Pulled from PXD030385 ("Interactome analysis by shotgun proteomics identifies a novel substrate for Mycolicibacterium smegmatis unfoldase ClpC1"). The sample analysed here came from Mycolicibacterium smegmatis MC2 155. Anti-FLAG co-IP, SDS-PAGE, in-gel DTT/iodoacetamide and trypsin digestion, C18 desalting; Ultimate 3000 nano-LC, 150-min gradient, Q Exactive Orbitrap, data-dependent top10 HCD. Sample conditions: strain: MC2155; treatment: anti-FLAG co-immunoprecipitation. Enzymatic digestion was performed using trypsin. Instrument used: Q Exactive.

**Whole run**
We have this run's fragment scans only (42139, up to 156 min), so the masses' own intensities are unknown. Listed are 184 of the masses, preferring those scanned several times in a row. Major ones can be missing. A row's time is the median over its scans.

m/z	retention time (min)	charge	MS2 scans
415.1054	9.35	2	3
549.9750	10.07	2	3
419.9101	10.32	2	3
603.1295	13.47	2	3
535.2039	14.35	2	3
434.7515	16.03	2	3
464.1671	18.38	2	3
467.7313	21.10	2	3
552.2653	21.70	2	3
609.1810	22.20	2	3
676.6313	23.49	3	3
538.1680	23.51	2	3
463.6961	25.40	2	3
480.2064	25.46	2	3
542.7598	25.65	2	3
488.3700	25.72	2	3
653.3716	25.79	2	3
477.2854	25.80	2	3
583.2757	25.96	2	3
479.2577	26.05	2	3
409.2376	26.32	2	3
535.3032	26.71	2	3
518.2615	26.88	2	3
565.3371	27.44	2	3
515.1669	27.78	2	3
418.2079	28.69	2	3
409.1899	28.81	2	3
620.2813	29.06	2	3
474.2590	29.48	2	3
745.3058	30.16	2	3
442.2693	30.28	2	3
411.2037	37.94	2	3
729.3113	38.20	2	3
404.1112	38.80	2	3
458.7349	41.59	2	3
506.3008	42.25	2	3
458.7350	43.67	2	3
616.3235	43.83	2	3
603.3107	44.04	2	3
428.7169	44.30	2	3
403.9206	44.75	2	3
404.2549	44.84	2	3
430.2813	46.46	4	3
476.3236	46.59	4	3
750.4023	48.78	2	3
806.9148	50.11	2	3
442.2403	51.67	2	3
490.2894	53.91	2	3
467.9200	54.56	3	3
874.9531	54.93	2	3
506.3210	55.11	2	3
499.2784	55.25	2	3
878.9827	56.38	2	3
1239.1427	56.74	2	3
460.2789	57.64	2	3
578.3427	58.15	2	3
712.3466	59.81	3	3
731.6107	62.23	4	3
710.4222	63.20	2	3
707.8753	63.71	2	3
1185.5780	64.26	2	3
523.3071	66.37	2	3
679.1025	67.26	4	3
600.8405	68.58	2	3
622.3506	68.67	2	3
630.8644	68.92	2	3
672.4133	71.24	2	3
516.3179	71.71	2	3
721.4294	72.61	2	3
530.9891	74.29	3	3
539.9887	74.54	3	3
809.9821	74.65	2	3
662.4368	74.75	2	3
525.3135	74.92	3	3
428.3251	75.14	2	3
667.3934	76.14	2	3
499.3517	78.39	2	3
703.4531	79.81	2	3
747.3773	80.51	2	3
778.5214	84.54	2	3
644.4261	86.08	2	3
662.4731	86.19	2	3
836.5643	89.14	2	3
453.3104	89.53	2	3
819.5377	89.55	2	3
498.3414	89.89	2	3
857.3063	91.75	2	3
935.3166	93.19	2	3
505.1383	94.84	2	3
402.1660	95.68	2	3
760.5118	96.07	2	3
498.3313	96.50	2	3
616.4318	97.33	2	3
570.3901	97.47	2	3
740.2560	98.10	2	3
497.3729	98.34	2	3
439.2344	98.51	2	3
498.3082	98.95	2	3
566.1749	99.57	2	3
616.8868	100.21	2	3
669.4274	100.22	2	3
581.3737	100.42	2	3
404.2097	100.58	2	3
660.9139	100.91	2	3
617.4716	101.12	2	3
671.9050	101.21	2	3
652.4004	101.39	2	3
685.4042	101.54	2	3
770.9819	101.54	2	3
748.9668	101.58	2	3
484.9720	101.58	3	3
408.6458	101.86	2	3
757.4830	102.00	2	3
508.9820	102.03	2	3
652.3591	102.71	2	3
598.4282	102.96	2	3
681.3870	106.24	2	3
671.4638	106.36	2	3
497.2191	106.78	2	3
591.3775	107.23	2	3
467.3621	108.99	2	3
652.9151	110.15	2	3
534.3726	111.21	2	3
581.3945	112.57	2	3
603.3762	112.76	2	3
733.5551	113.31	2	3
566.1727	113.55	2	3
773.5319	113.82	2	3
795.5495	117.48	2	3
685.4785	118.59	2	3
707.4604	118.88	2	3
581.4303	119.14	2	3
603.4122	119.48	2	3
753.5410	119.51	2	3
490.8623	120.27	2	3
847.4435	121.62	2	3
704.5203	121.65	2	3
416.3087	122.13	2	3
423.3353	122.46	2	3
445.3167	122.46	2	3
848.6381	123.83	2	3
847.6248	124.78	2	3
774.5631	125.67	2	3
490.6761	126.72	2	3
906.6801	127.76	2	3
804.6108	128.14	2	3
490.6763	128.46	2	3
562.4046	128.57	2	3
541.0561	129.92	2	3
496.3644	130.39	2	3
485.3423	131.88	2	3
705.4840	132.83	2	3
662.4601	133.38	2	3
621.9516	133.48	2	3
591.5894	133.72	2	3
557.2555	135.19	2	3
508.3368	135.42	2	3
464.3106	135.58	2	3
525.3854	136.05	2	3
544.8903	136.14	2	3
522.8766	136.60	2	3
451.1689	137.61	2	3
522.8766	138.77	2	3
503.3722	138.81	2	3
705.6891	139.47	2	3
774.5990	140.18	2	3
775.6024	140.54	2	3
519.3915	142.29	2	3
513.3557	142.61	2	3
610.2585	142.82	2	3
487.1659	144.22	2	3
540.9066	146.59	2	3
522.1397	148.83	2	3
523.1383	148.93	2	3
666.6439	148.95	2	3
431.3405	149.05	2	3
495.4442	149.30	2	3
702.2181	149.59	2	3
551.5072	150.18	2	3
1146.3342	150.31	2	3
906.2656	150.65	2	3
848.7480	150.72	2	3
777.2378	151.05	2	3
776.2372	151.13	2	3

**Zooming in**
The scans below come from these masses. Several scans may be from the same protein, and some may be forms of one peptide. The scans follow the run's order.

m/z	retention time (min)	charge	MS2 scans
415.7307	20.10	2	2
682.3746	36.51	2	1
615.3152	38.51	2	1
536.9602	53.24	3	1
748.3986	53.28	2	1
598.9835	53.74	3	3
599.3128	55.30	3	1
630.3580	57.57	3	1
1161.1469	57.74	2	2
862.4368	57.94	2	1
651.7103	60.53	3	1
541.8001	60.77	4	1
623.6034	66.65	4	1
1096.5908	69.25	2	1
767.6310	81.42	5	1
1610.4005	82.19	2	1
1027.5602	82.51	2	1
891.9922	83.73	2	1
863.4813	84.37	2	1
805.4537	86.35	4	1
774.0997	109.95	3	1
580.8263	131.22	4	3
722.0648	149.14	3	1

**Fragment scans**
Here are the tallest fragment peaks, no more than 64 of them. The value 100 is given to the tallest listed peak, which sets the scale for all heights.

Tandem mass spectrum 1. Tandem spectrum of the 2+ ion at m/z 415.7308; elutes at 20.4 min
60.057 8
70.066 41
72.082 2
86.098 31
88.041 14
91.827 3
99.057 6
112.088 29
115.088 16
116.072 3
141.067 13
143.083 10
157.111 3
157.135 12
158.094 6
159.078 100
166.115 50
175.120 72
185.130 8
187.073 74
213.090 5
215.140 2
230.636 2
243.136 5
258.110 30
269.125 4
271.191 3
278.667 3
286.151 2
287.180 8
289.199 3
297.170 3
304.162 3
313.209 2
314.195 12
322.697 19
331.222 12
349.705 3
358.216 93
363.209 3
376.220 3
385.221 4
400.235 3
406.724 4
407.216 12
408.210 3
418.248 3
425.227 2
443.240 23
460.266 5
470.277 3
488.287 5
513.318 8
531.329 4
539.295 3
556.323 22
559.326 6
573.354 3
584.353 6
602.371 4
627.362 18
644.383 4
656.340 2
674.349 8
Assignments:
mz,ion
175.120,y_1+ +R
331.222,y_2+ +R
460.266,y_3+ +E
573.354,y_4+ +L
287.180,y_4++
644.383,y_5+ +A
322.697,y_5++
358.216,y_6++ +A
187.073,b_2+ +DA
258.110,b_3+ +A
656.340,b_6+ +LER
157.111,y_1-H2O+
158.094,y_1-NH3+
313.209,y_2-H2O+
314.195,y_2-NH3+
443.240,y_3-NH3+
556.323,y_4-NH3+
278.667,y_4-NH3++
627.362,y_5-NH3+
349.705,y_6-NH3++
88.041,a_1+
159.078,a_2+
406.724,precursor-H2O++
407.216,precursor-NH3++
115.088,internal-AA-CO
143.083,internal-AA
157.135,internal-AL-CO
185.130,internal-AL
215.140,internal-LE-CO
243.136,internal-LE
286.151,internal-ER
470.277,internal-ALER
86.098,imm. L/I
112.088,imm. R-NH3
Matches:
1) DAALERR, 99%
From: ATP-dependent Clp protease ATP-binding subunit ClpC1 (clpC1, A0R574)

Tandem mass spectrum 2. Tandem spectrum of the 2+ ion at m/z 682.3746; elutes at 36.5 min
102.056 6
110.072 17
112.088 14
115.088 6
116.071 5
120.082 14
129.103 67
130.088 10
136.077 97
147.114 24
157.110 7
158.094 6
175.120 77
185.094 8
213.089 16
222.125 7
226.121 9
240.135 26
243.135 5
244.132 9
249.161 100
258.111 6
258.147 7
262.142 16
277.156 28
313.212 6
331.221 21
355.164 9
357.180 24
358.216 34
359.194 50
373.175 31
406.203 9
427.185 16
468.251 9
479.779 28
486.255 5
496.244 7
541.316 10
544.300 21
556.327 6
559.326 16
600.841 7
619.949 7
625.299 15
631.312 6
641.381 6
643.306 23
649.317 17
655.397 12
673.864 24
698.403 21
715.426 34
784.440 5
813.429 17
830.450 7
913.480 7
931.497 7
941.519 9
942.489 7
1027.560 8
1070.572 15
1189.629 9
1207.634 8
Against scan 1, this peptide measures about 533.29 Da heavier. Shared peaks include that scan's y_1+, y_2+ and y_6++. Shifted by that mass: that scan's b_6+ to 1189.629 (b_10+ here).
Assignments:
mz,ion
175.120,y_1+ +R
331.221,y_2+ +R
715.426,y_6+
358.216,y_6++
830.450,y_7+ +D
479.779,y_8++ +K
544.300,y_9++ +E
600.841,y_10++ +I
277.156,b_2+ +YI
406.203,b_3+ +E
649.317,b_5+ +KD
1189.629,b_10+
157.110,y_1-H2O+
158.094,y_1-NH3+
313.212,y_2-H2O+
556.327,y_4-NH3+
698.403,y_6-NH3+
813.429,y_7-NH3+
941.519,y_8-NH3+
1070.572,y_9-NH3+
631.312,b_5-H2O+
249.161,a_2+
673.864,precursor-NH3++
240.135,internal-EK-H2O
243.135,internal-IE
244.132,internal-KD
258.111,internal-DAA
258.147,internal-EK
355.164,internal-EKD-H2O
373.175,internal-EKD
486.255,internal-IEKD
102.056,imm. E
112.088,imm. R-NH3
136.077,imm. Y
Matches:
1) YIEKDAALERR, 99%
From: ATP-dependent Clp protease ATP-binding subunit ClpC1 (clpC1, A0R574)

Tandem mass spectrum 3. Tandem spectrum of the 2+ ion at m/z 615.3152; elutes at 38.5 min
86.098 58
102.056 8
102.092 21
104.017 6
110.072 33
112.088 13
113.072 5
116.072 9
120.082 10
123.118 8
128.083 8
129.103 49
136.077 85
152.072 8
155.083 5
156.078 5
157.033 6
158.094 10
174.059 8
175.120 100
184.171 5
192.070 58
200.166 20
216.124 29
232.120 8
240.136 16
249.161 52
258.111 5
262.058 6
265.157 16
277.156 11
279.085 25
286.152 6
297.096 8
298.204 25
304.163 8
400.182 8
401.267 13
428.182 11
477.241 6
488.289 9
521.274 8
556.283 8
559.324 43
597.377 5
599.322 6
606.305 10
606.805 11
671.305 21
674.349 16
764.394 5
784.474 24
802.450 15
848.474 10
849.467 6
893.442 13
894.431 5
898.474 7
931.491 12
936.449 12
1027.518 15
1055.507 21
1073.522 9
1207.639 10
Relative to scan 2, the neutral mass is about 134.12 Da lighter. Shared peaks include that scan's b_2+ and y_1+. Moved by the same mass, divided by the ion's charge: that scan's b_10+ to 1055.507 (b_9+ here), y_9++ to 477.241 (y_8++ here).
Assignments:
mz,ion
175.120,y_1+ +R
304.163,y_2+ +E
488.289,y_4+ +AL
559.324,y_5+ +A
674.349,y_6+ +D
802.450,y_7+ +K
477.241,y_8++ +E(+21.98)
277.156,b_2+ +YI
428.182,b_3+ +E(+21.98)
556.283,b_4+ +K
671.305,b_5+ +D
1055.507,b_9+
158.094,y_1-NH3+
286.152,y_2-H2O+
936.449,y_8-NH3+
249.161,a_2+
400.182,a_3+
1027.518,a_9+
606.305,precursor-H2O++
606.805,precursor-NH3++
258.111,internal-DAA
86.098,imm. L/I
102.056,imm. E
112.088,imm. R-NH3
136.077,imm. Y
Matches:
1) YIEKDAALER, carrying a sodium ion in place of a proton (+21.982 Da) at an undetermined site, 90%
From: ATP-dependent Clp protease ATP-binding subunit ClpC1 (clpC1, A0R574)

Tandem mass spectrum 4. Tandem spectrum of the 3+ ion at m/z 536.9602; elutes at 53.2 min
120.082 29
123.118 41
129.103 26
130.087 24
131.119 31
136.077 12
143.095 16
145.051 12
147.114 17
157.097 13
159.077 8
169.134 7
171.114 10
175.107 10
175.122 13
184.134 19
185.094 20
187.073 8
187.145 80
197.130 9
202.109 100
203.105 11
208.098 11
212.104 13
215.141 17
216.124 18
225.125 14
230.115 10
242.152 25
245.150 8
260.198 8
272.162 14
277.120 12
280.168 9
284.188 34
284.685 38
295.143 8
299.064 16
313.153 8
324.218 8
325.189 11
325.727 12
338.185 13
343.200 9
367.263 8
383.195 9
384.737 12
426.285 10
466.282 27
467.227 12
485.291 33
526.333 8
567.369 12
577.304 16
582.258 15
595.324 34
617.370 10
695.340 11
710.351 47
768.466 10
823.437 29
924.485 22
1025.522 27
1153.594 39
Assignments:
mz,ion
147.114,y_1+ +K
466.282,y_3+ +YR
595.324,y_4+ +E
710.351,y_5+ +D
823.437,y_6+ +L
924.485,y_7+ +T
1153.594,y_10+ +GAT
577.304,y_10++
242.152,b_2+ +LQ
343.200,b_3+ +T
129.103,y_1-H2O+
130.087,y_1-NH3+
225.125,b_2-NH3+
325.189,b_3-H2O+
212.104,internal-GAT-H2O
230.115,internal-GAT
272.162,internal-TIG
136.077,imm. Y
Matches:
1) LQTIGATTLDEYRK, 99%
From: ATP-dependent Clp protease ATP-binding subunit ClpC1 (clpC1, A0R574)

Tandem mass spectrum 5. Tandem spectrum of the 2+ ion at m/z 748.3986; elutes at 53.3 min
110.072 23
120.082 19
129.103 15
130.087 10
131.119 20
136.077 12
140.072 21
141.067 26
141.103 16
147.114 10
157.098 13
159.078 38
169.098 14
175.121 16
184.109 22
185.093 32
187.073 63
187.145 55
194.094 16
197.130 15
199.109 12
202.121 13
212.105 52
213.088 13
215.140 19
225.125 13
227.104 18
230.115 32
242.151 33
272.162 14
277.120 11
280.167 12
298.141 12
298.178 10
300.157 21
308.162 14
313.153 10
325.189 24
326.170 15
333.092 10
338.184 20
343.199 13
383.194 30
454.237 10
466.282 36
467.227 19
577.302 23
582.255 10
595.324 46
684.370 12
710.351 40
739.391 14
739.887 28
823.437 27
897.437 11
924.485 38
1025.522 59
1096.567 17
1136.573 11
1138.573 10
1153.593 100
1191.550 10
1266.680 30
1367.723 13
Relative to scan 4, the neutral mass is about 113.08 Da lighter. Recurring here: scan 4's y_1+, y_3+, y_4+, y_5+, y_6+, y_7+, y_10+ and y_10++.
Assignments:
mz,ion
147.114,y_1+ +K
466.282,y_3+ +YR
595.324,y_4+ +E
710.351,y_5+ +D
823.437,y_6+ +L
924.485,y_7+ +T
1096.567,y_9+ +AT
1153.593,y_10+ +G
577.302,y_10++
1266.680,y_11+ +I
1367.723,y_12+ +T
684.370,y_12++
230.115,b_2+ +QT
343.199,b_3+ +I
129.103,y_1-H2O+
130.087,y_1-NH3+
1136.573,y_10-NH3+
212.105,b_2-H2O+
213.088,b_2-NH3+
325.189,b_3-H2O+
326.170,b_3-NH3+
383.194,b_4-NH3+
454.237,b_5-NH3+
202.121,a_2+
739.391,precursor-H2O++
739.887,precursor-NH3++
187.145,internal-TI-CO
197.130,internal-TI-H2O
215.140,internal-TI
242.151,internal-IGA
272.162,internal-TIG
136.077,imm. Y
Matches:
1) QTIGATTLDEYRK, 99%
From: ATP-dependent Clp protease ATP-binding subunit ClpC1 (clpC1, A0R574)

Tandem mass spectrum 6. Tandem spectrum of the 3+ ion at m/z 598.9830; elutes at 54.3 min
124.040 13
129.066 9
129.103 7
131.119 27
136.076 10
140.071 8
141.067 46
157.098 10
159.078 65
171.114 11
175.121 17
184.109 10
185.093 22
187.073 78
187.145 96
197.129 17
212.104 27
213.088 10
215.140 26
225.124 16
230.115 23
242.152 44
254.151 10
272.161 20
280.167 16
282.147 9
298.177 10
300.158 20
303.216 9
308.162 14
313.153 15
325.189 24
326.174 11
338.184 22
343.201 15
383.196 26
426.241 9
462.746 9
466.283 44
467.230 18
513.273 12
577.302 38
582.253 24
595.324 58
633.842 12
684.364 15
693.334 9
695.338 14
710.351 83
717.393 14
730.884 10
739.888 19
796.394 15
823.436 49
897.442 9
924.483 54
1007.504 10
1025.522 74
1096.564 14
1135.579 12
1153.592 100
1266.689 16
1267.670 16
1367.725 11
Relative to scan 4, this peptide measures about 186.07 Da heavier. Recurring here: scan 4's y_3+, y_4+, y_5+, y_6+, y_7+, y_10+ and y_10++.
Assignments:
mz,ion
303.216,y_2+ +RK
466.283,y_3+ +Y
595.324,y_4+ +E
710.351,y_5+ +D
823.436,y_6+ +L
924.483,y_7+ +T
462.746,y_7++
513.273,y_8++ +T
1096.564,y_9+ +A
1153.592,y_10+ +G
577.302,y_10++
633.842,y_11++ +I
1367.725,y_12+ +T
684.364,y_12++
187.073,b_2+ +GE
300.158,b_3+ +L
129.103,y_1-H2O+
1135.579,y_10-H2O+
739.888,y_13-NH3++
282.147,b_3-H2O+
159.078,a_2+
272.161,a_3+
129.066,internal-GA
171.114,internal-IG
187.145,internal-TI-CO
197.129,internal-TI-H2O
212.104,internal-QT-H2O
215.140,internal-TI
230.115,internal-QT
242.152,internal-LQ
325.189,internal-LQT-H2O
343.201,internal-LQT
136.076,imm. Y
Matches:
1) GELQTIGATTLDEYRK, 99%
From: ATP-dependent Clp protease ATP-binding subunit ClpC1 (clpC1, A0R574)

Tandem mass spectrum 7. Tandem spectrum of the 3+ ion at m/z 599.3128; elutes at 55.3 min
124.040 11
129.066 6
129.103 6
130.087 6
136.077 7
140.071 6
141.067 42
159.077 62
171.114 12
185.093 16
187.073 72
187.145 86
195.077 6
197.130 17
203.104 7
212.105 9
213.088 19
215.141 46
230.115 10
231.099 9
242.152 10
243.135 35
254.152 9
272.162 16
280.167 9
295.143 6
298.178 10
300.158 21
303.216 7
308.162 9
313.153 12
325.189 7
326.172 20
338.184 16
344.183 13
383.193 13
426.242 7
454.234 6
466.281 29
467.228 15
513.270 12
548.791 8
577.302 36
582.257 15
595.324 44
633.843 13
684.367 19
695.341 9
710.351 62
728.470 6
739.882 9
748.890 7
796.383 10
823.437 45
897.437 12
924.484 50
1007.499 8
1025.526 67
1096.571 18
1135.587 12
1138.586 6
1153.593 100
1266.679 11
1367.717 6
Relative to scan 6, this peptide measures about 0.99 Da heavier. Recurring here: that scan's y_7+, y_8++, y_9+, y_10+, y_10++, y_11++, y_12+ and y_12++.
Assignments:
mz,ion
303.216,y_2+ +RK
466.281,y_3+ +Y
595.324,y_4+ +E
710.351,y_5+ +D
823.437,y_6+ +L
924.484,y_7+ +T
1025.526,y_8+ +T
513.270,y_8++
1096.571,y_9+ +A
548.791,y_9++
1153.593,y_10+ +G
577.302,y_10++
1266.679,y_11+ +I
633.843,y_11++
1367.717,y_12+ +T
684.367,y_12++
748.890,y_13++ +Q(+0.98)
187.073,b_2+ +GE
300.158,b_3+ +L
129.103,y_1-H2O+
130.087,y_1-NH3+
454.234,y_7-NH3++
1135.587,y_10-H2O+
739.882,y_13-H2O++
159.077,a_2+
272.162,a_3+
129.066,internal-GA
171.114,internal-IG
185.093,internal-TT-H2O
187.145,internal-TI-CO
197.130,internal-TI-H2O
203.104,internal-TT
212.105,internal-GAT-H2O
213.088,internal-Q(+0.98)T-H2O
215.141,internal-TI
230.115,internal-GAT
231.099,internal-Q(+0.98)T
242.152,internal-IGA
243.135,internal-EL
326.172,internal-LQ(+0.98)T-H2O
344.183,internal-LQ(+0.98)T
136.077,imm. Y
Matches:
1) GELQ(+0.98)TIGATTLDEYRK, 98%
From: ATP-dependent Clp protease ATP-binding subunit ClpC1 (clpC1, A0R574)

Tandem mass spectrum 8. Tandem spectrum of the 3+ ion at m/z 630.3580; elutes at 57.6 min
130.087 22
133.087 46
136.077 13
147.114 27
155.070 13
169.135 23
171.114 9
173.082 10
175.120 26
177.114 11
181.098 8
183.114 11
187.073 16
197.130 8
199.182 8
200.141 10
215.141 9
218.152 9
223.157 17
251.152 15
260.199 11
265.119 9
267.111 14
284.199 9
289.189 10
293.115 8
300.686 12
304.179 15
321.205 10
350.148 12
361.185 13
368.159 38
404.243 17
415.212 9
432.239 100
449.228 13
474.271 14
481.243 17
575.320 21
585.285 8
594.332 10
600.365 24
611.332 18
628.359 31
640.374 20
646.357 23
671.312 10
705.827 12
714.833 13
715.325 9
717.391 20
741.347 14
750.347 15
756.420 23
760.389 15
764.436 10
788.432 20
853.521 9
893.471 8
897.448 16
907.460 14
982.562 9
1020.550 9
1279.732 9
Assignments:
mz,ion
147.114,y_1+ +K
260.199,y_2+ +L
853.521,y_7+
982.562,y_8+ +E
1279.732,y_11+ +PTV
640.374,y_11++
197.130,b_2+ +PV
130.087,y_1-NH3+
169.135,a_2+
Matches:
1) PVQVGEPTVEHTIEILK, 75%
2) none of these, 25%
From: ATP-dependent Clp protease ATP-binding subunit ClpC1 (clpC1, A0R574), if the peptide is right

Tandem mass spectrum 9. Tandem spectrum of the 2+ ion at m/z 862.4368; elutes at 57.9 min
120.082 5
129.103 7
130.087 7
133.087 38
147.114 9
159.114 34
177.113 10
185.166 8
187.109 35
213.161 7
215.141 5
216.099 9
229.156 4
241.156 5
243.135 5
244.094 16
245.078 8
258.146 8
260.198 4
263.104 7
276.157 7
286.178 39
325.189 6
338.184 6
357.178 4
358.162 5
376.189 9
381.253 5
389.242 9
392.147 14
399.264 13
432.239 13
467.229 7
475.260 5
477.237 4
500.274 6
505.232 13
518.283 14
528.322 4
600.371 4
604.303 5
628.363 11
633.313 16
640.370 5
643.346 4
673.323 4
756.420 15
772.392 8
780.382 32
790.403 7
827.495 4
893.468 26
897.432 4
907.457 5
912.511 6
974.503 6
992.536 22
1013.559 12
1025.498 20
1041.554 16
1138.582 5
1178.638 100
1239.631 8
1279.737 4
Assignments:
mz,ion
338.184,y_2+ +YR
467.229,y_3+ +E
897.432,y_7+
1025.498,y_9+ +GA
1138.582,y_10+ +I
1239.631,y_11+ +T
244.094,b_2+ +(+57.02)-GE
357.178,b_3+ +L
216.099,a_2+
Matches:
1) (+57.02)-GELQTIGATTLDEYR, 40%
2) none of these, 60%
From: ATP-dependent Clp protease ATP-binding subunit ClpC1 (clpC1, A0R574), if the peptide is right

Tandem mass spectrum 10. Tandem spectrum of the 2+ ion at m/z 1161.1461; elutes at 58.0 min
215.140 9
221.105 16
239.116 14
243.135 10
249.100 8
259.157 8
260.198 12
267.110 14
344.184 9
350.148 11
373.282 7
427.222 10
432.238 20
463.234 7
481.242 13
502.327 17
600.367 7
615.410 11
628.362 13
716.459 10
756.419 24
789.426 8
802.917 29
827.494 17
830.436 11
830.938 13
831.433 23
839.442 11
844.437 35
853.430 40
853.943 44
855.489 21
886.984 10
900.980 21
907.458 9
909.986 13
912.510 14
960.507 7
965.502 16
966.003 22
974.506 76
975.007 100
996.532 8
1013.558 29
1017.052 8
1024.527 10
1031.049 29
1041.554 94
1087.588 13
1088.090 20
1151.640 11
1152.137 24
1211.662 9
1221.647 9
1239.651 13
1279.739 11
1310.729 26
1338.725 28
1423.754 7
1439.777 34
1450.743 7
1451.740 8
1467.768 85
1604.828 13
Assignments:
mz,ion
260.198,y_2+ +LK
373.282,y_3+ +I
502.327,y_4+ +E
615.410,y_5+ +I
716.459,y_6+ +T
1279.739,y_11+
432.238,b_3+ +RFQ
628.362,b_5+ +PV
756.419,b_6+ +Q
855.489,b_7+ +V
912.510,b_8+ +G
1041.554,b_9+ +E
1239.651,b_11+ +PT
1338.725,b_12+ +V
1467.768,b_13+ +E
1604.828,b_14+ +H
802.917,b_14++
909.986,b_16++ +TI
974.506,b_17++ +E
1031.049,b_18++ +I
1087.588,b_19++ +L
1024.527,b_9-NH3+
1221.647,b_11-H2O+
1450.743,b_13-NH3+
844.437,b_15-H2O++
900.980,b_16-H2O++
965.502,b_17-H2O++
600.367,a_5+
827.494,a_7+
1013.558,a_9+
1211.662,a_11+
1310.729,a_12+
1439.777,a_13+
1151.640,precursor-H2O++
1152.137,precursor-NH3++
215.140,internal-TI
221.105,internal-HT-H2O
239.116,internal-HT
243.135,internal-IE
249.100,internal-EH-H2O
267.110,internal-EH
344.184,internal-TIE
427.222,internal-EPTV
481.242,internal-EHTI
966.003,b_17-H2O++ 13C
975.007,b_17++ 13C
1088.090,b_19++ 13C
1451.740,b_13-NH3+ 13C
Matches:
1) RFQPVQVGEPTVEHTIEILK via the M+1 peak, 99%
From: ATP-dependent Clp protease ATP-binding subunit ClpC1 (clpC1, A0R574)

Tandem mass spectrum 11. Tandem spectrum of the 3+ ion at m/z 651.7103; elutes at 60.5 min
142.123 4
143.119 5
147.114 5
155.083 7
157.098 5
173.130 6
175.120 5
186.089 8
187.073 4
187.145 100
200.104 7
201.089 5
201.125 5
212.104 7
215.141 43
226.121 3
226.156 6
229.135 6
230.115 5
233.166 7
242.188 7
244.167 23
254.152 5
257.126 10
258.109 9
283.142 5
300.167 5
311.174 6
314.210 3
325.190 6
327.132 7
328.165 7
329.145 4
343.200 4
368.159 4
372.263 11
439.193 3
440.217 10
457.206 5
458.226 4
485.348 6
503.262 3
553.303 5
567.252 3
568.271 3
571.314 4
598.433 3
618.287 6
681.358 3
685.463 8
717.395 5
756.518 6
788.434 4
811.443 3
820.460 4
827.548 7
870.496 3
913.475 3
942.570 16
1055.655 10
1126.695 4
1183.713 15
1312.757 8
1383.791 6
Assignments:
mz,ion
147.114,y_1+ +K
244.167,y_2+ +P
372.263,y_3+ +K
485.348,y_4+ +L
598.433,y_5+ +I
685.463,y_6+ +S
827.548,y_8+ +AA
942.570,y_9+ +D
1055.655,y_10+ +I
1126.695,y_11+ +A
1183.713,y_12+ +G
1312.757,y_13+ +E
1383.791,y_14+ +A
820.460,y_18++
215.141,b_2+ +TL
314.210,b_3+ +V
226.156,y_2-H2O+
187.145,a_2+
157.098,internal-VG
173.130,internal-SI-CO
186.089,internal-GAG
187.073,internal-EG
200.104,internal-AGA
201.089,internal-AE
201.125,internal-SI
212.104,internal-AAS-H2O
230.115,internal-AAS
242.188,internal-LK
257.126,internal-GAGA
258.109,internal-AEG
329.145,internal-GAAE
343.200,internal-AASI
Matches:
1) TLVGAGAAEGAIDAASILKPK, 99%
From: ATP-dependent Clp protease ATP-binding subunit ClpC1 (clpC1, A0R574)

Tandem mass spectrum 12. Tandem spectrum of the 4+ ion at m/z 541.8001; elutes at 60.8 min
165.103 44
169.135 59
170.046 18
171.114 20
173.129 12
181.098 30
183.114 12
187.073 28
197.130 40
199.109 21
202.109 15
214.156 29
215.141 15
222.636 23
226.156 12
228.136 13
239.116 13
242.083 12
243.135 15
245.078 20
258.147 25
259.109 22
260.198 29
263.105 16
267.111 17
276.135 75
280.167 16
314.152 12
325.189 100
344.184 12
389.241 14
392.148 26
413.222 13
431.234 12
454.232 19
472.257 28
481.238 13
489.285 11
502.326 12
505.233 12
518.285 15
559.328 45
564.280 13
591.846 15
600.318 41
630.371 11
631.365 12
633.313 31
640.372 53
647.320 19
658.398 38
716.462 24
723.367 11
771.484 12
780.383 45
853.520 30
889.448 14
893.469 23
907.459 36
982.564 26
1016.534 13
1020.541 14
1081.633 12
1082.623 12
Assignments:
mz,ion
260.198,y_2+ +LK
502.326,y_4+ +EI
716.462,y_6+ +TI
853.520,y_7+ +H
982.564,y_8+ +E
1081.633,y_9+ +V
591.846,y_10++ +T
640.372,y_11++ +P
276.135,b_2+ +FQ
472.257,b_4+ +PV
600.318,b_5+ +Q
631.365,y_11-H2O++
259.109,b_2-NH3+
325.189,internal-QPV
344.184,internal-TIE
564.280,internal-PTVEH
Matches:
1) FQPVQVGEPTVEHTIEILK, 99%
From: ATP-dependent Clp protease ATP-binding subunit ClpC1 (clpC1, A0R574)

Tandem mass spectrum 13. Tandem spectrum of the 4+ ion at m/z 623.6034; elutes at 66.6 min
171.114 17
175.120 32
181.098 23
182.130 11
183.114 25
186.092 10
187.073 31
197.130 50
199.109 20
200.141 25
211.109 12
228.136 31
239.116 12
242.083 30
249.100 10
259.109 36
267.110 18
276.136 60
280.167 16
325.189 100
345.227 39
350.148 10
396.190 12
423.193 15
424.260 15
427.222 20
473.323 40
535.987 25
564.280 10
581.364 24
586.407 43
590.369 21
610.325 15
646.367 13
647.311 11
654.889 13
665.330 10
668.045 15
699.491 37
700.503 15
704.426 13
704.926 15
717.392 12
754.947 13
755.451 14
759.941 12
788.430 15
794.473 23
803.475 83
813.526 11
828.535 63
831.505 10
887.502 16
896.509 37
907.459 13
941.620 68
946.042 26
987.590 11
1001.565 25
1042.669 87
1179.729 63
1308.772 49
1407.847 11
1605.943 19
Assignments:
mz,ion
175.120,y_1+ +R
345.227,y_3+ +GL
473.323,y_4+ +K
586.407,y_5+ +L
699.491,y_6+ +I
828.535,y_7+ +E
941.620,y_8+ +I
1042.669,y_9+ +T
1179.729,y_10+ +H
590.369,y_10++
1308.772,y_11+ +E
654.889,y_11++
1407.847,y_12+ +V
704.426,y_12++
754.947,y_13++ +T
1605.943,y_14+ +P
803.475,y_14++
535.987,y_14+++
896.509,y_16++ +GE
946.042,y_17++ +V
276.136,b_2+ +FQ
581.364,y_10-H2O++
794.473,y_14-H2O++
887.502,y_16-H2O++
1001.565,y_18-NH3++
259.109,b_2-NH3+
171.114,internal-GL
181.098,internal-PT-H2O
187.073,internal-GE
197.130,internal-PV
199.109,internal-PT
200.141,internal-VQ-CO
228.136,internal-VQ
239.116,internal-HT
249.100,internal-EH-H2O
267.110,internal-EH
325.189,internal-QPV
424.260,internal-PVQV
427.222,internal-EPTV
564.280,internal-PTVEH
610.325,internal-PVQVGE
665.330,internal-PTVEHT
704.926,y_12++ 13C
755.451,y_13++ 13C
Matches:
1) FQPVQVGEPTVEHTIEILKGLR via the M+1 peak, 99%
From: ATP-dependent Clp protease ATP-binding subunit ClpC1 (clpC1, A0R574)

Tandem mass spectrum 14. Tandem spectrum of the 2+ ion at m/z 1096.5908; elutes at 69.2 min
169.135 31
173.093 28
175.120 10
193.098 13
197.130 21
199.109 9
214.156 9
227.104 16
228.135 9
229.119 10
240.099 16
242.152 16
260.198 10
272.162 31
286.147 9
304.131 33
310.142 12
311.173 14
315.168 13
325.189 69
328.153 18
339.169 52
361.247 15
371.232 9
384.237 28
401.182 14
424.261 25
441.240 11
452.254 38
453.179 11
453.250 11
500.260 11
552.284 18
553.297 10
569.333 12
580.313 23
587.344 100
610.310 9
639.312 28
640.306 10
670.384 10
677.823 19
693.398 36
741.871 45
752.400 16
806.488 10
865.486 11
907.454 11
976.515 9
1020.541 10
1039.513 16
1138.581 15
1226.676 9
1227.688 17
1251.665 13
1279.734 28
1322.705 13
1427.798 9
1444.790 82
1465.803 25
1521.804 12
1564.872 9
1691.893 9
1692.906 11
Assignments:
mz,ion
260.198,y_2+ +LK
1279.734,y_11+
1465.803,y_13+ +GE
1564.872,y_14+ +V
1692.906,y_15+ +Q
304.131,b_2+ +(+27.99)-FQ
401.182,b_3+ +P
500.260,b_4+ +V
610.310,b_5-H2O+
Matches:
1) (+27.99)-FQPVQVGEPTVEHTIEILK, 35%
2) none of these, 65%
From: ATP-dependent Clp protease ATP-binding subunit ClpC1 (clpC1, A0R574), if the peptide is right

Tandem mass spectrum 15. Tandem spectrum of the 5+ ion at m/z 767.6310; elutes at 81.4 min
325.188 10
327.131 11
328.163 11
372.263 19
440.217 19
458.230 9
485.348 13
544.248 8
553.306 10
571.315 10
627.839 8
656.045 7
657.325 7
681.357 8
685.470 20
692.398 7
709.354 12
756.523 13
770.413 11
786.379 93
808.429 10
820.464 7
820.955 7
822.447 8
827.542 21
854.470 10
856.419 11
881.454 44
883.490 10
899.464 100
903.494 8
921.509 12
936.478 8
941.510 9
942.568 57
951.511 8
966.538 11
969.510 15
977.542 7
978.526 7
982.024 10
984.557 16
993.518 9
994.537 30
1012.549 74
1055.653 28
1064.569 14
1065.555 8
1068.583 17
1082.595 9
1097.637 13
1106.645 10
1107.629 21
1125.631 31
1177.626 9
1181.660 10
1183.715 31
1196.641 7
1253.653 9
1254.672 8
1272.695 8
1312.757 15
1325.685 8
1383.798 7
Assignments:
mz,ion
372.263,y_3+ +KPK
485.348,y_4+ +L
685.470,y_6+ +SI
827.542,y_8+ +AA
942.568,y_9+ +D
1055.653,y_10+ +I
1183.715,y_12+ +GA
1312.757,y_13+ +E
1383.798,y_14+ +A
692.398,y_14++
820.464,y_18++
458.230,b_4+
786.379,b_7+ +RGD
899.464,b_8+ +I
1012.549,b_9+ +I
1125.631,b_10+ +L
1272.695,b_11+ +F
440.217,b_4-H2O+
881.454,b_8-H2O+
994.537,b_9-H2O+
1107.629,b_10-H2O+
982.024,b_17-H2O++
984.557,a_9+
1097.637,a_10+
Matches:
1) EINTRGDIILFIDELHTLVGAGAAEGAIDAASILKPK via the M+2 peak, 90%
From: ATP-dependent Clp protease ATP-binding subunit ClpC1 (clpC1, A0R574)

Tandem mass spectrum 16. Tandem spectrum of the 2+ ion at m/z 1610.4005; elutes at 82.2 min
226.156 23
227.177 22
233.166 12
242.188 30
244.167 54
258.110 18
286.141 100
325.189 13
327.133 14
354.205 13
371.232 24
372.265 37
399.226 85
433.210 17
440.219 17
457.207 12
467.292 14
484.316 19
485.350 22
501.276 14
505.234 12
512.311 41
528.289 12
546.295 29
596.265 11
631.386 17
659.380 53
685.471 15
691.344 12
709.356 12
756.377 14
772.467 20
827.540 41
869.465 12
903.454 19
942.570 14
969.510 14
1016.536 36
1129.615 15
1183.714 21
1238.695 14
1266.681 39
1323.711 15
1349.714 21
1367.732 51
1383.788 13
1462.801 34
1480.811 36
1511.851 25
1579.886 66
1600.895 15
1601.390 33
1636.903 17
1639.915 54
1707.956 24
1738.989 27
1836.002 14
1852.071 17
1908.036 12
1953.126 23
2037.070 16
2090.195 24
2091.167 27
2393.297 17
Assignments:
mz,ion
244.167,y_2+ +PK
372.265,y_3+ +K
485.350,y_4+ +L
685.471,y_6+ +SI
827.540,y_8+ +AA
942.570,y_9+ +D
1183.714,y_12+ +GAI
1383.788,y_14+ +AE
1511.851,y_16+ +GA
1639.915,y_18+ +GA
1738.989,y_19+ +V
1852.071,y_20+ +L
1953.126,y_21+ +T
2090.195,y_22+ +H
286.141,b_3+ +GDI
399.226,b_4+ +I
512.311,b_5+ +L
659.380,b_6+ +F
772.467,b_7+ +I
1016.536,b_9+ +DE
1129.615,b_10+ +L
1266.681,b_11+ +H
1367.732,b_12+ +T
1480.811,b_13+ +L
1579.886,b_14+ +V
1636.903,b_15+ +G
1707.956,b_16+ +A
1836.002,b_18+ +GA
226.156,y_2-H2O+
1349.714,b_12-H2O+
1462.801,b_13-H2O+
371.232,a_4+
484.316,a_5+
631.386,a_6+
1238.695,a_11+
1600.895,precursor-H2O++
1601.390,precursor-NH3++
227.177,internal-II
242.188,internal-LK
258.110,internal-AEG
505.234,internal-FIDE
Matches:
1) GDIILFIDELHTLVGAGAAEGAIDAASILKPK via the M+1 peak, 99%
From: ATP-dependent Clp protease ATP-binding subunit ClpC1 (clpC1, A0R574)

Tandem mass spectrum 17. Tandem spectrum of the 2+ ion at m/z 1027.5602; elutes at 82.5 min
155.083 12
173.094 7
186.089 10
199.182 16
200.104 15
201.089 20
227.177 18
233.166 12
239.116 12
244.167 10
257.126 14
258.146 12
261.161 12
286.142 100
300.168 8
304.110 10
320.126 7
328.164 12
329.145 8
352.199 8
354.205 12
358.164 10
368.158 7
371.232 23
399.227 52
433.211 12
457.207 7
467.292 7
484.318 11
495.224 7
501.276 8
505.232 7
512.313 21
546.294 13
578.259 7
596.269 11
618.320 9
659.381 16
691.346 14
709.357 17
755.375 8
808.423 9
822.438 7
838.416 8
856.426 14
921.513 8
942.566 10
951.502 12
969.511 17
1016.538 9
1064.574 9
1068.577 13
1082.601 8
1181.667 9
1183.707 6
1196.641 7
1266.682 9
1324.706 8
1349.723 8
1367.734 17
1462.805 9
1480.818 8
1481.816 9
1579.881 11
Assignments:
mz,ion
286.142,b_3+ +GDI
399.227,b_4+ +I
512.313,b_5+ +L
659.381,b_6+ +F
1016.538,b_9+ +IDE
1266.682,b_11+ +LH
1367.734,b_12+ +T
1480.818,b_13+ +L
1579.881,b_14+ +V
201.089,y_2-H2O+
329.145,y_4-H2O+
457.207,y_6-H2O+
1349.723,b_12-H2O+
1462.805,b_13-H2O+
258.146,a_3+
371.232,a_4+
484.318,a_5+
186.089,internal-GAG
200.104,internal-AGA
257.126,internal-GAGA
352.199,internal-LHT
358.164,internal-IDE
495.224,internal-DELH
505.232,internal-FIDE
1481.816,b_13+ 13C
Matches:
1) GDIILFIDELHTLVGAGAAE, 85%
2) none of these, 15%
From: ATP-dependent Clp protease ATP-binding subunit ClpC1 (clpC1, A0R574)

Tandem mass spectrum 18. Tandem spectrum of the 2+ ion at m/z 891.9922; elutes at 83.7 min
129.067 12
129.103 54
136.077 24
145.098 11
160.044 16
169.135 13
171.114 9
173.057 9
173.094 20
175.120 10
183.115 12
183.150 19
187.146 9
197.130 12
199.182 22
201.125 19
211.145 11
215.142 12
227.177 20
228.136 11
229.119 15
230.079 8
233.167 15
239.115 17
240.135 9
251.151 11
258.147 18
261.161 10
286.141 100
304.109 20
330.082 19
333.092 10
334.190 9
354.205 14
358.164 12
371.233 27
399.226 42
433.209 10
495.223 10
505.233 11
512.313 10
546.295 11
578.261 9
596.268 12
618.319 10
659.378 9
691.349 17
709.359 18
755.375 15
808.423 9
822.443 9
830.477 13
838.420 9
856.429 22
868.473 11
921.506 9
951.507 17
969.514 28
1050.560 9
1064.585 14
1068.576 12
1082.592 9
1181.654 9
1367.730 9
Relative to scan 17, the neutral mass is about 271.14 Da lighter. The peaks in common include that scan's b_3+, b_4+, b_5+, b_6+ and b_12+.
Assignments:
mz,ion
173.057,b_2+ +GD
286.141,b_3+ +I
399.226,b_4+ +I
512.313,b_5+ +L
659.378,b_6+ +F
1367.730,b_12+
129.067,y_2-H2O+
258.147,a_3+
371.233,a_4+
Matches:
1) GDIILFIDELHTLVGAG, 60%
2) none of these, 40%
From: ATP-dependent Clp protease ATP-binding subunit ClpC1 (clpC1, A0R574), if the peptide is right

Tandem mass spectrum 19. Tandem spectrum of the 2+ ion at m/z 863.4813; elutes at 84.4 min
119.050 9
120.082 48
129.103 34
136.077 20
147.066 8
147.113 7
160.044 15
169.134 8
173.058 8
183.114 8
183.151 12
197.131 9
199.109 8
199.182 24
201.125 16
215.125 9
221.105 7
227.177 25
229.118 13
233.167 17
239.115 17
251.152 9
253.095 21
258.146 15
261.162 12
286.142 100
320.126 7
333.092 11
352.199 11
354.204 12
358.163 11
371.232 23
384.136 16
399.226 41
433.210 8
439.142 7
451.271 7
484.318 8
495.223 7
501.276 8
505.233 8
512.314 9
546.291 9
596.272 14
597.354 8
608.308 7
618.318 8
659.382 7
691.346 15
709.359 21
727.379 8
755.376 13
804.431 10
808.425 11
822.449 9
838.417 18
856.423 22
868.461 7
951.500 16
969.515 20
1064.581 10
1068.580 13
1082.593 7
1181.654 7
Assignments:
mz,ion
173.058,b_2+ +GD
286.142,b_3+ +I
399.226,b_4+ +I
512.314,b_5+ +L
659.382,b_6+ +F
258.146,a_3+
371.232,a_4+
484.318,a_5+
352.199,internal-LHT
358.163,internal-IDE
451.271,internal-HTLV
495.223,internal-DELH
505.233,internal-FIDE
120.082,imm. F
Matches:
1) GDIILFIDELHTLVGA, 30%
2) none of these, 70%
From: ATP-dependent Clp protease ATP-binding subunit ClpC1 (clpC1, A0R574), if the peptide is right

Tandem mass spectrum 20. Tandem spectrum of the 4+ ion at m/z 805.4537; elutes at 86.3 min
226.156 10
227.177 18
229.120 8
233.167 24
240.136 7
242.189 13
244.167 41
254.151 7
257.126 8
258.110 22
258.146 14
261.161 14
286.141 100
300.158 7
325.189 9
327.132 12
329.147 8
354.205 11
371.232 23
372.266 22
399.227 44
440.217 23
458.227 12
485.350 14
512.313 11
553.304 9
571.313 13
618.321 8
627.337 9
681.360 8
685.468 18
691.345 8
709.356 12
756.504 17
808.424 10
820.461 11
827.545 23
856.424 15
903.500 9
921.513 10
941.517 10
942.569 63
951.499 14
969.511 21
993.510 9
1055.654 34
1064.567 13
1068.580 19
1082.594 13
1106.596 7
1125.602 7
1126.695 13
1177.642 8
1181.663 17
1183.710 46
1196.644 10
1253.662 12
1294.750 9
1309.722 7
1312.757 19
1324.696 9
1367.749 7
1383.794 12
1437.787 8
Relative to scan 17, this peptide measures about 1164.68 Da heavier. Shared peaks include scan 17's b_3+, b_4+ and b_5+.
Assignments:
mz,ion
244.167,y_2+ +PK
372.266,y_3+ +K
485.350,y_4+ +L
685.468,y_6+ +SI
756.504,y_7+ +A
827.545,y_8+ +A
942.569,y_9+ +D
1055.654,y_10+ +I
1126.695,y_11+ +A
1183.710,y_12+ +G
1312.757,y_13+ +E
1383.794,y_14+ +A
820.461,y_18++
286.141,b_3+ +GDI
399.227,b_4+ +I
512.313,b_5+ +L
1196.644,b_24++
226.156,y_2-H2O+
1294.750,y_13-H2O+
258.146,a_3+
371.232,a_4+
227.177,internal-II
229.120,internal-DI
233.167,internal-LF-CO
242.189,internal-LK
257.126,internal-GAGA
258.110,internal-AEG
261.161,internal-LF
300.158,internal-AID
329.147,internal-GAAE
Matches:
1) GDIILFIDELHTLVGAGAAEGAIDAASILKPK, 99%
From: ATP-dependent Clp protease ATP-binding subunit ClpC1 (clpC1, A0R574)

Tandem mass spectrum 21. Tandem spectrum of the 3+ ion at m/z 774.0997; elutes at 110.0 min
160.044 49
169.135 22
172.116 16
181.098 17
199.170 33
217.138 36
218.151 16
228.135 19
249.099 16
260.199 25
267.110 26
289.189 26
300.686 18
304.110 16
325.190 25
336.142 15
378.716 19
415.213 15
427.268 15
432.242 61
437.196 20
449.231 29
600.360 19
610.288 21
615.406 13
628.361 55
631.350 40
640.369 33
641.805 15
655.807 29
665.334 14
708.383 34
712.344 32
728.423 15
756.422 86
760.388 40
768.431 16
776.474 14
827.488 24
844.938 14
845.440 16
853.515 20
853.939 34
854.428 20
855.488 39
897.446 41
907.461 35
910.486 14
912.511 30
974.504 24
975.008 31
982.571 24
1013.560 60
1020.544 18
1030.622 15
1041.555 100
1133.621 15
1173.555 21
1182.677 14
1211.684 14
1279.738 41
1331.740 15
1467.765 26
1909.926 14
Relative to scan 12, this peptide measures about 156.11 Da heavier. Recurring here: that scan's y_2+, y_7+, y_8+ and y_11++. Shifted by that mass: scan 12's b_2+ to 432.242 (b_3+ here), b_4+ to 628.361 (b_5+ here), b_5+ to 756.422 (b_6+ here).
Assignments:
mz,ion
260.199,y_2+ +LK
615.406,y_5+ +IEI
853.515,y_7+ +HT
427.268,y_7++
982.571,y_8+ +E
1182.677,y_10+ +TV
1279.738,y_11+ +P
640.369,y_11++
432.242,b_3+ +RFQ
628.361,b_5+ +PV
756.422,b_6+ +Q
378.716,b_6++
855.488,b_7+ +V
912.511,b_8+ +G
1041.555,b_9+ +E
1467.765,b_13+
974.504,b_17++
415.213,b_3-NH3+
844.938,b_15-NH3++
728.423,a_6+
1013.560,a_9+
768.431,precursor-NH3+++
228.135,internal-VQ
249.099,internal-EH-H2O
267.110,internal-EH
325.190,internal-QPV
665.334,internal-PTVEHT
845.440,b_15-NH3++ 13C
975.008,b_17++ 13C
Matches:
1) RFQPVQVGEPTVEHTIEILK, 99%
From: ATP-dependent Clp protease ATP-binding subunit ClpC1 (clpC1, A0R574)

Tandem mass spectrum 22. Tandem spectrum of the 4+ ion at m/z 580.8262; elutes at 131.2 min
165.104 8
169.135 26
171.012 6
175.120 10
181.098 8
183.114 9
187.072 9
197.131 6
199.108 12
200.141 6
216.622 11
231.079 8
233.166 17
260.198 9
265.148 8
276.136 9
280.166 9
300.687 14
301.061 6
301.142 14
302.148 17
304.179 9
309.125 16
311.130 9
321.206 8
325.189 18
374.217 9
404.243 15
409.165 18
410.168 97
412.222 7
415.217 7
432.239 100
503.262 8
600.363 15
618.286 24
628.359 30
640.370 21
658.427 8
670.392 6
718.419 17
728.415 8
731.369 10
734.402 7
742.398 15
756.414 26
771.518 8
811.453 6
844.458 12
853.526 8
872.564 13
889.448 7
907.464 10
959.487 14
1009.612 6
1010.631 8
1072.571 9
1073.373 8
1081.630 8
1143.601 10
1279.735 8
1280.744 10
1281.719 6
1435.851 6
Same neutral mass as scan 21, at another charge, but 21 min later. The peaks in common include scan 21's b_3+, b_5+, b_6+, y_2+, y_7+, y_11+ and y_11++.
Assignments:
mz,ion
260.198,y_2+ +LK
853.526,y_7+
1081.630,y_9+ +VE
1279.735,y_11+ +PT
640.370,y_11++
304.179,b_2+ +RF
432.239,b_3+ +Q
216.622,b_3++
265.148,b_4++ +P
628.359,b_5+ +V
756.414,b_6+ +Q
404.243,a_3+
600.363,a_5+
325.189,internal-QPV
1280.744,y_11+ 13C
Matches:
1) RFQPVQVGEPTVEHTIEILK, 90%
From: ATP-dependent Clp protease ATP-binding subunit ClpC1 (clpC1, A0R574)

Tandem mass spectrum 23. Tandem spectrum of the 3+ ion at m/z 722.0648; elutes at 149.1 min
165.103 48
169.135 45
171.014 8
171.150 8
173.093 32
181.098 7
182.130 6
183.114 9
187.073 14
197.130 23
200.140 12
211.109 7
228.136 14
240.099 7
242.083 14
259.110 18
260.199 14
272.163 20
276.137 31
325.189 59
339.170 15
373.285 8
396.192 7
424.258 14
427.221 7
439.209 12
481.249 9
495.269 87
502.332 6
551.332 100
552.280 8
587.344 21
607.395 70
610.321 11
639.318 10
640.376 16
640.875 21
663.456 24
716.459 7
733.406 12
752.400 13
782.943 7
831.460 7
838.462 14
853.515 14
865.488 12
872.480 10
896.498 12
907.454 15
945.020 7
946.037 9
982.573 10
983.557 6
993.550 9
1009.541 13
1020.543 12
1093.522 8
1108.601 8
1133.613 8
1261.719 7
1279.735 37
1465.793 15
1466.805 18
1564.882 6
The same neutral mass as scan 12, in a different charge state, but 88 min later. The peaks in common include scan 12's b_2+, y_2+, y_4+, y_6+, y_7+, y_8+ and y_11++.
Assignments:
mz,ion
260.199,y_2+ +LK
373.285,y_3+ +I
502.332,y_4+ +E
716.459,y_6+ +TI
853.515,y_7+ +H
982.573,y_8+ +E
1279.735,y_11+ +PTV
640.376,y_11++
1465.793,y_13+ +GE
733.406,y_13++
1564.882,y_14+ +V
782.943,y_14++
896.498,y_16++ +VQ
945.020,y_17++ +P
276.137,b_2+ +FQ
1009.541,b_18++
1261.719,y_11-H2O+
838.462,y_15-NH3++
259.110,b_2-NH3+
325.189,internal-QPV
424.258,internal-PVQV
427.221,internal-EPTV
610.321,internal-PVQVGE
640.875,y_11++ 13C
1466.805,y_13+ 13C
Matches:
1) FQPVQVGEPTVEHTIEILK, 99%
From: ATP-dependent Clp protease ATP-binding subunit ClpC1 (clpC1, A0R574)

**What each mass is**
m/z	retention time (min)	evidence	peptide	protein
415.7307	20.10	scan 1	DAALERR	clpC1
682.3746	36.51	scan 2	YIEKDAALERR	clpC1
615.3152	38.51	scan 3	YIEKDAALER and a sodium ion in place of a proton (+21.982 Da), position not fixed by the fragments	clpC1
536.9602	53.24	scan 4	LQTIGATTLDEYRK	clpC1
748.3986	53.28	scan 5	QTIGATTLDEYRK	clpC1
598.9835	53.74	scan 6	GELQTIGATTLDEYRK	clpC1
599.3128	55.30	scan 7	GELQ(+0.98)TIGATTLDEYRK	clpC1
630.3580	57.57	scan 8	PVQVGEPTVEHTIEILK (uncertain)	clpC1, if the peptide is right
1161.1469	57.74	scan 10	RFQPVQVGEPTVEHTIEILK via the M+1 peak	clpC1
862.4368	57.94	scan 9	(+57.02)-GELQTIGATTLDEYR (only a guess)	clpC1, if the peptide is right
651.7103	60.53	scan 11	TLVGAGAAEGAIDAASILKPK	clpC1
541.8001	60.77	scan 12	FQPVQVGEPTVEHTIEILK	clpC1
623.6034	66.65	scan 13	FQPVQVGEPTVEHTIEILKGLR via the M+1 peak	clpC1
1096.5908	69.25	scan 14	(+27.99)-FQPVQVGEPTVEHTIEILK (only a guess)	clpC1, if the peptide is right
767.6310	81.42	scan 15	EINTRGDIILFIDELHTLVGAGAAEGAIDAASILKPK via the M+2 peak	clpC1
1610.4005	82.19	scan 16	GDIILFIDELHTLVGAGAAEGAIDAASILKPK via the M+1 peak	clpC1
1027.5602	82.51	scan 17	GDIILFIDELHTLVGAGAAE	clpC1
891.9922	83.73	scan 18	GDIILFIDELHTLVGAG (uncertain)	clpC1, if the peptide is right
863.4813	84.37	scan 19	GDIILFIDELHTLVGA (only a guess)	clpC1, if the peptide is right
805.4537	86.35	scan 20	GDIILFIDELHTLVGAGAAEGAIDAASILKPK	clpC1
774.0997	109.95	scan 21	RFQPVQVGEPTVEHTIEILK	clpC1
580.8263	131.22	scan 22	RFQPVQVGEPTVEHTIEILK	clpC1
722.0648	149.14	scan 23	FQPVQVGEPTVEHTIEILK	clpC1

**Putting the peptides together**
- Scans 1, 2, 3, 4, 5, 6, 7, 10, 11, 12, 13, 15, 16, 17, 20, 21, 22 and 23: 13 peptides of ATP-dependent Clp protease ATP-binding subunit ClpC1 (clpC1, A0R574). These scans cover residues 275-311 and 315-363 of its 848 residues. Scans 8, 9, 14, 18 and 19 may belong here too.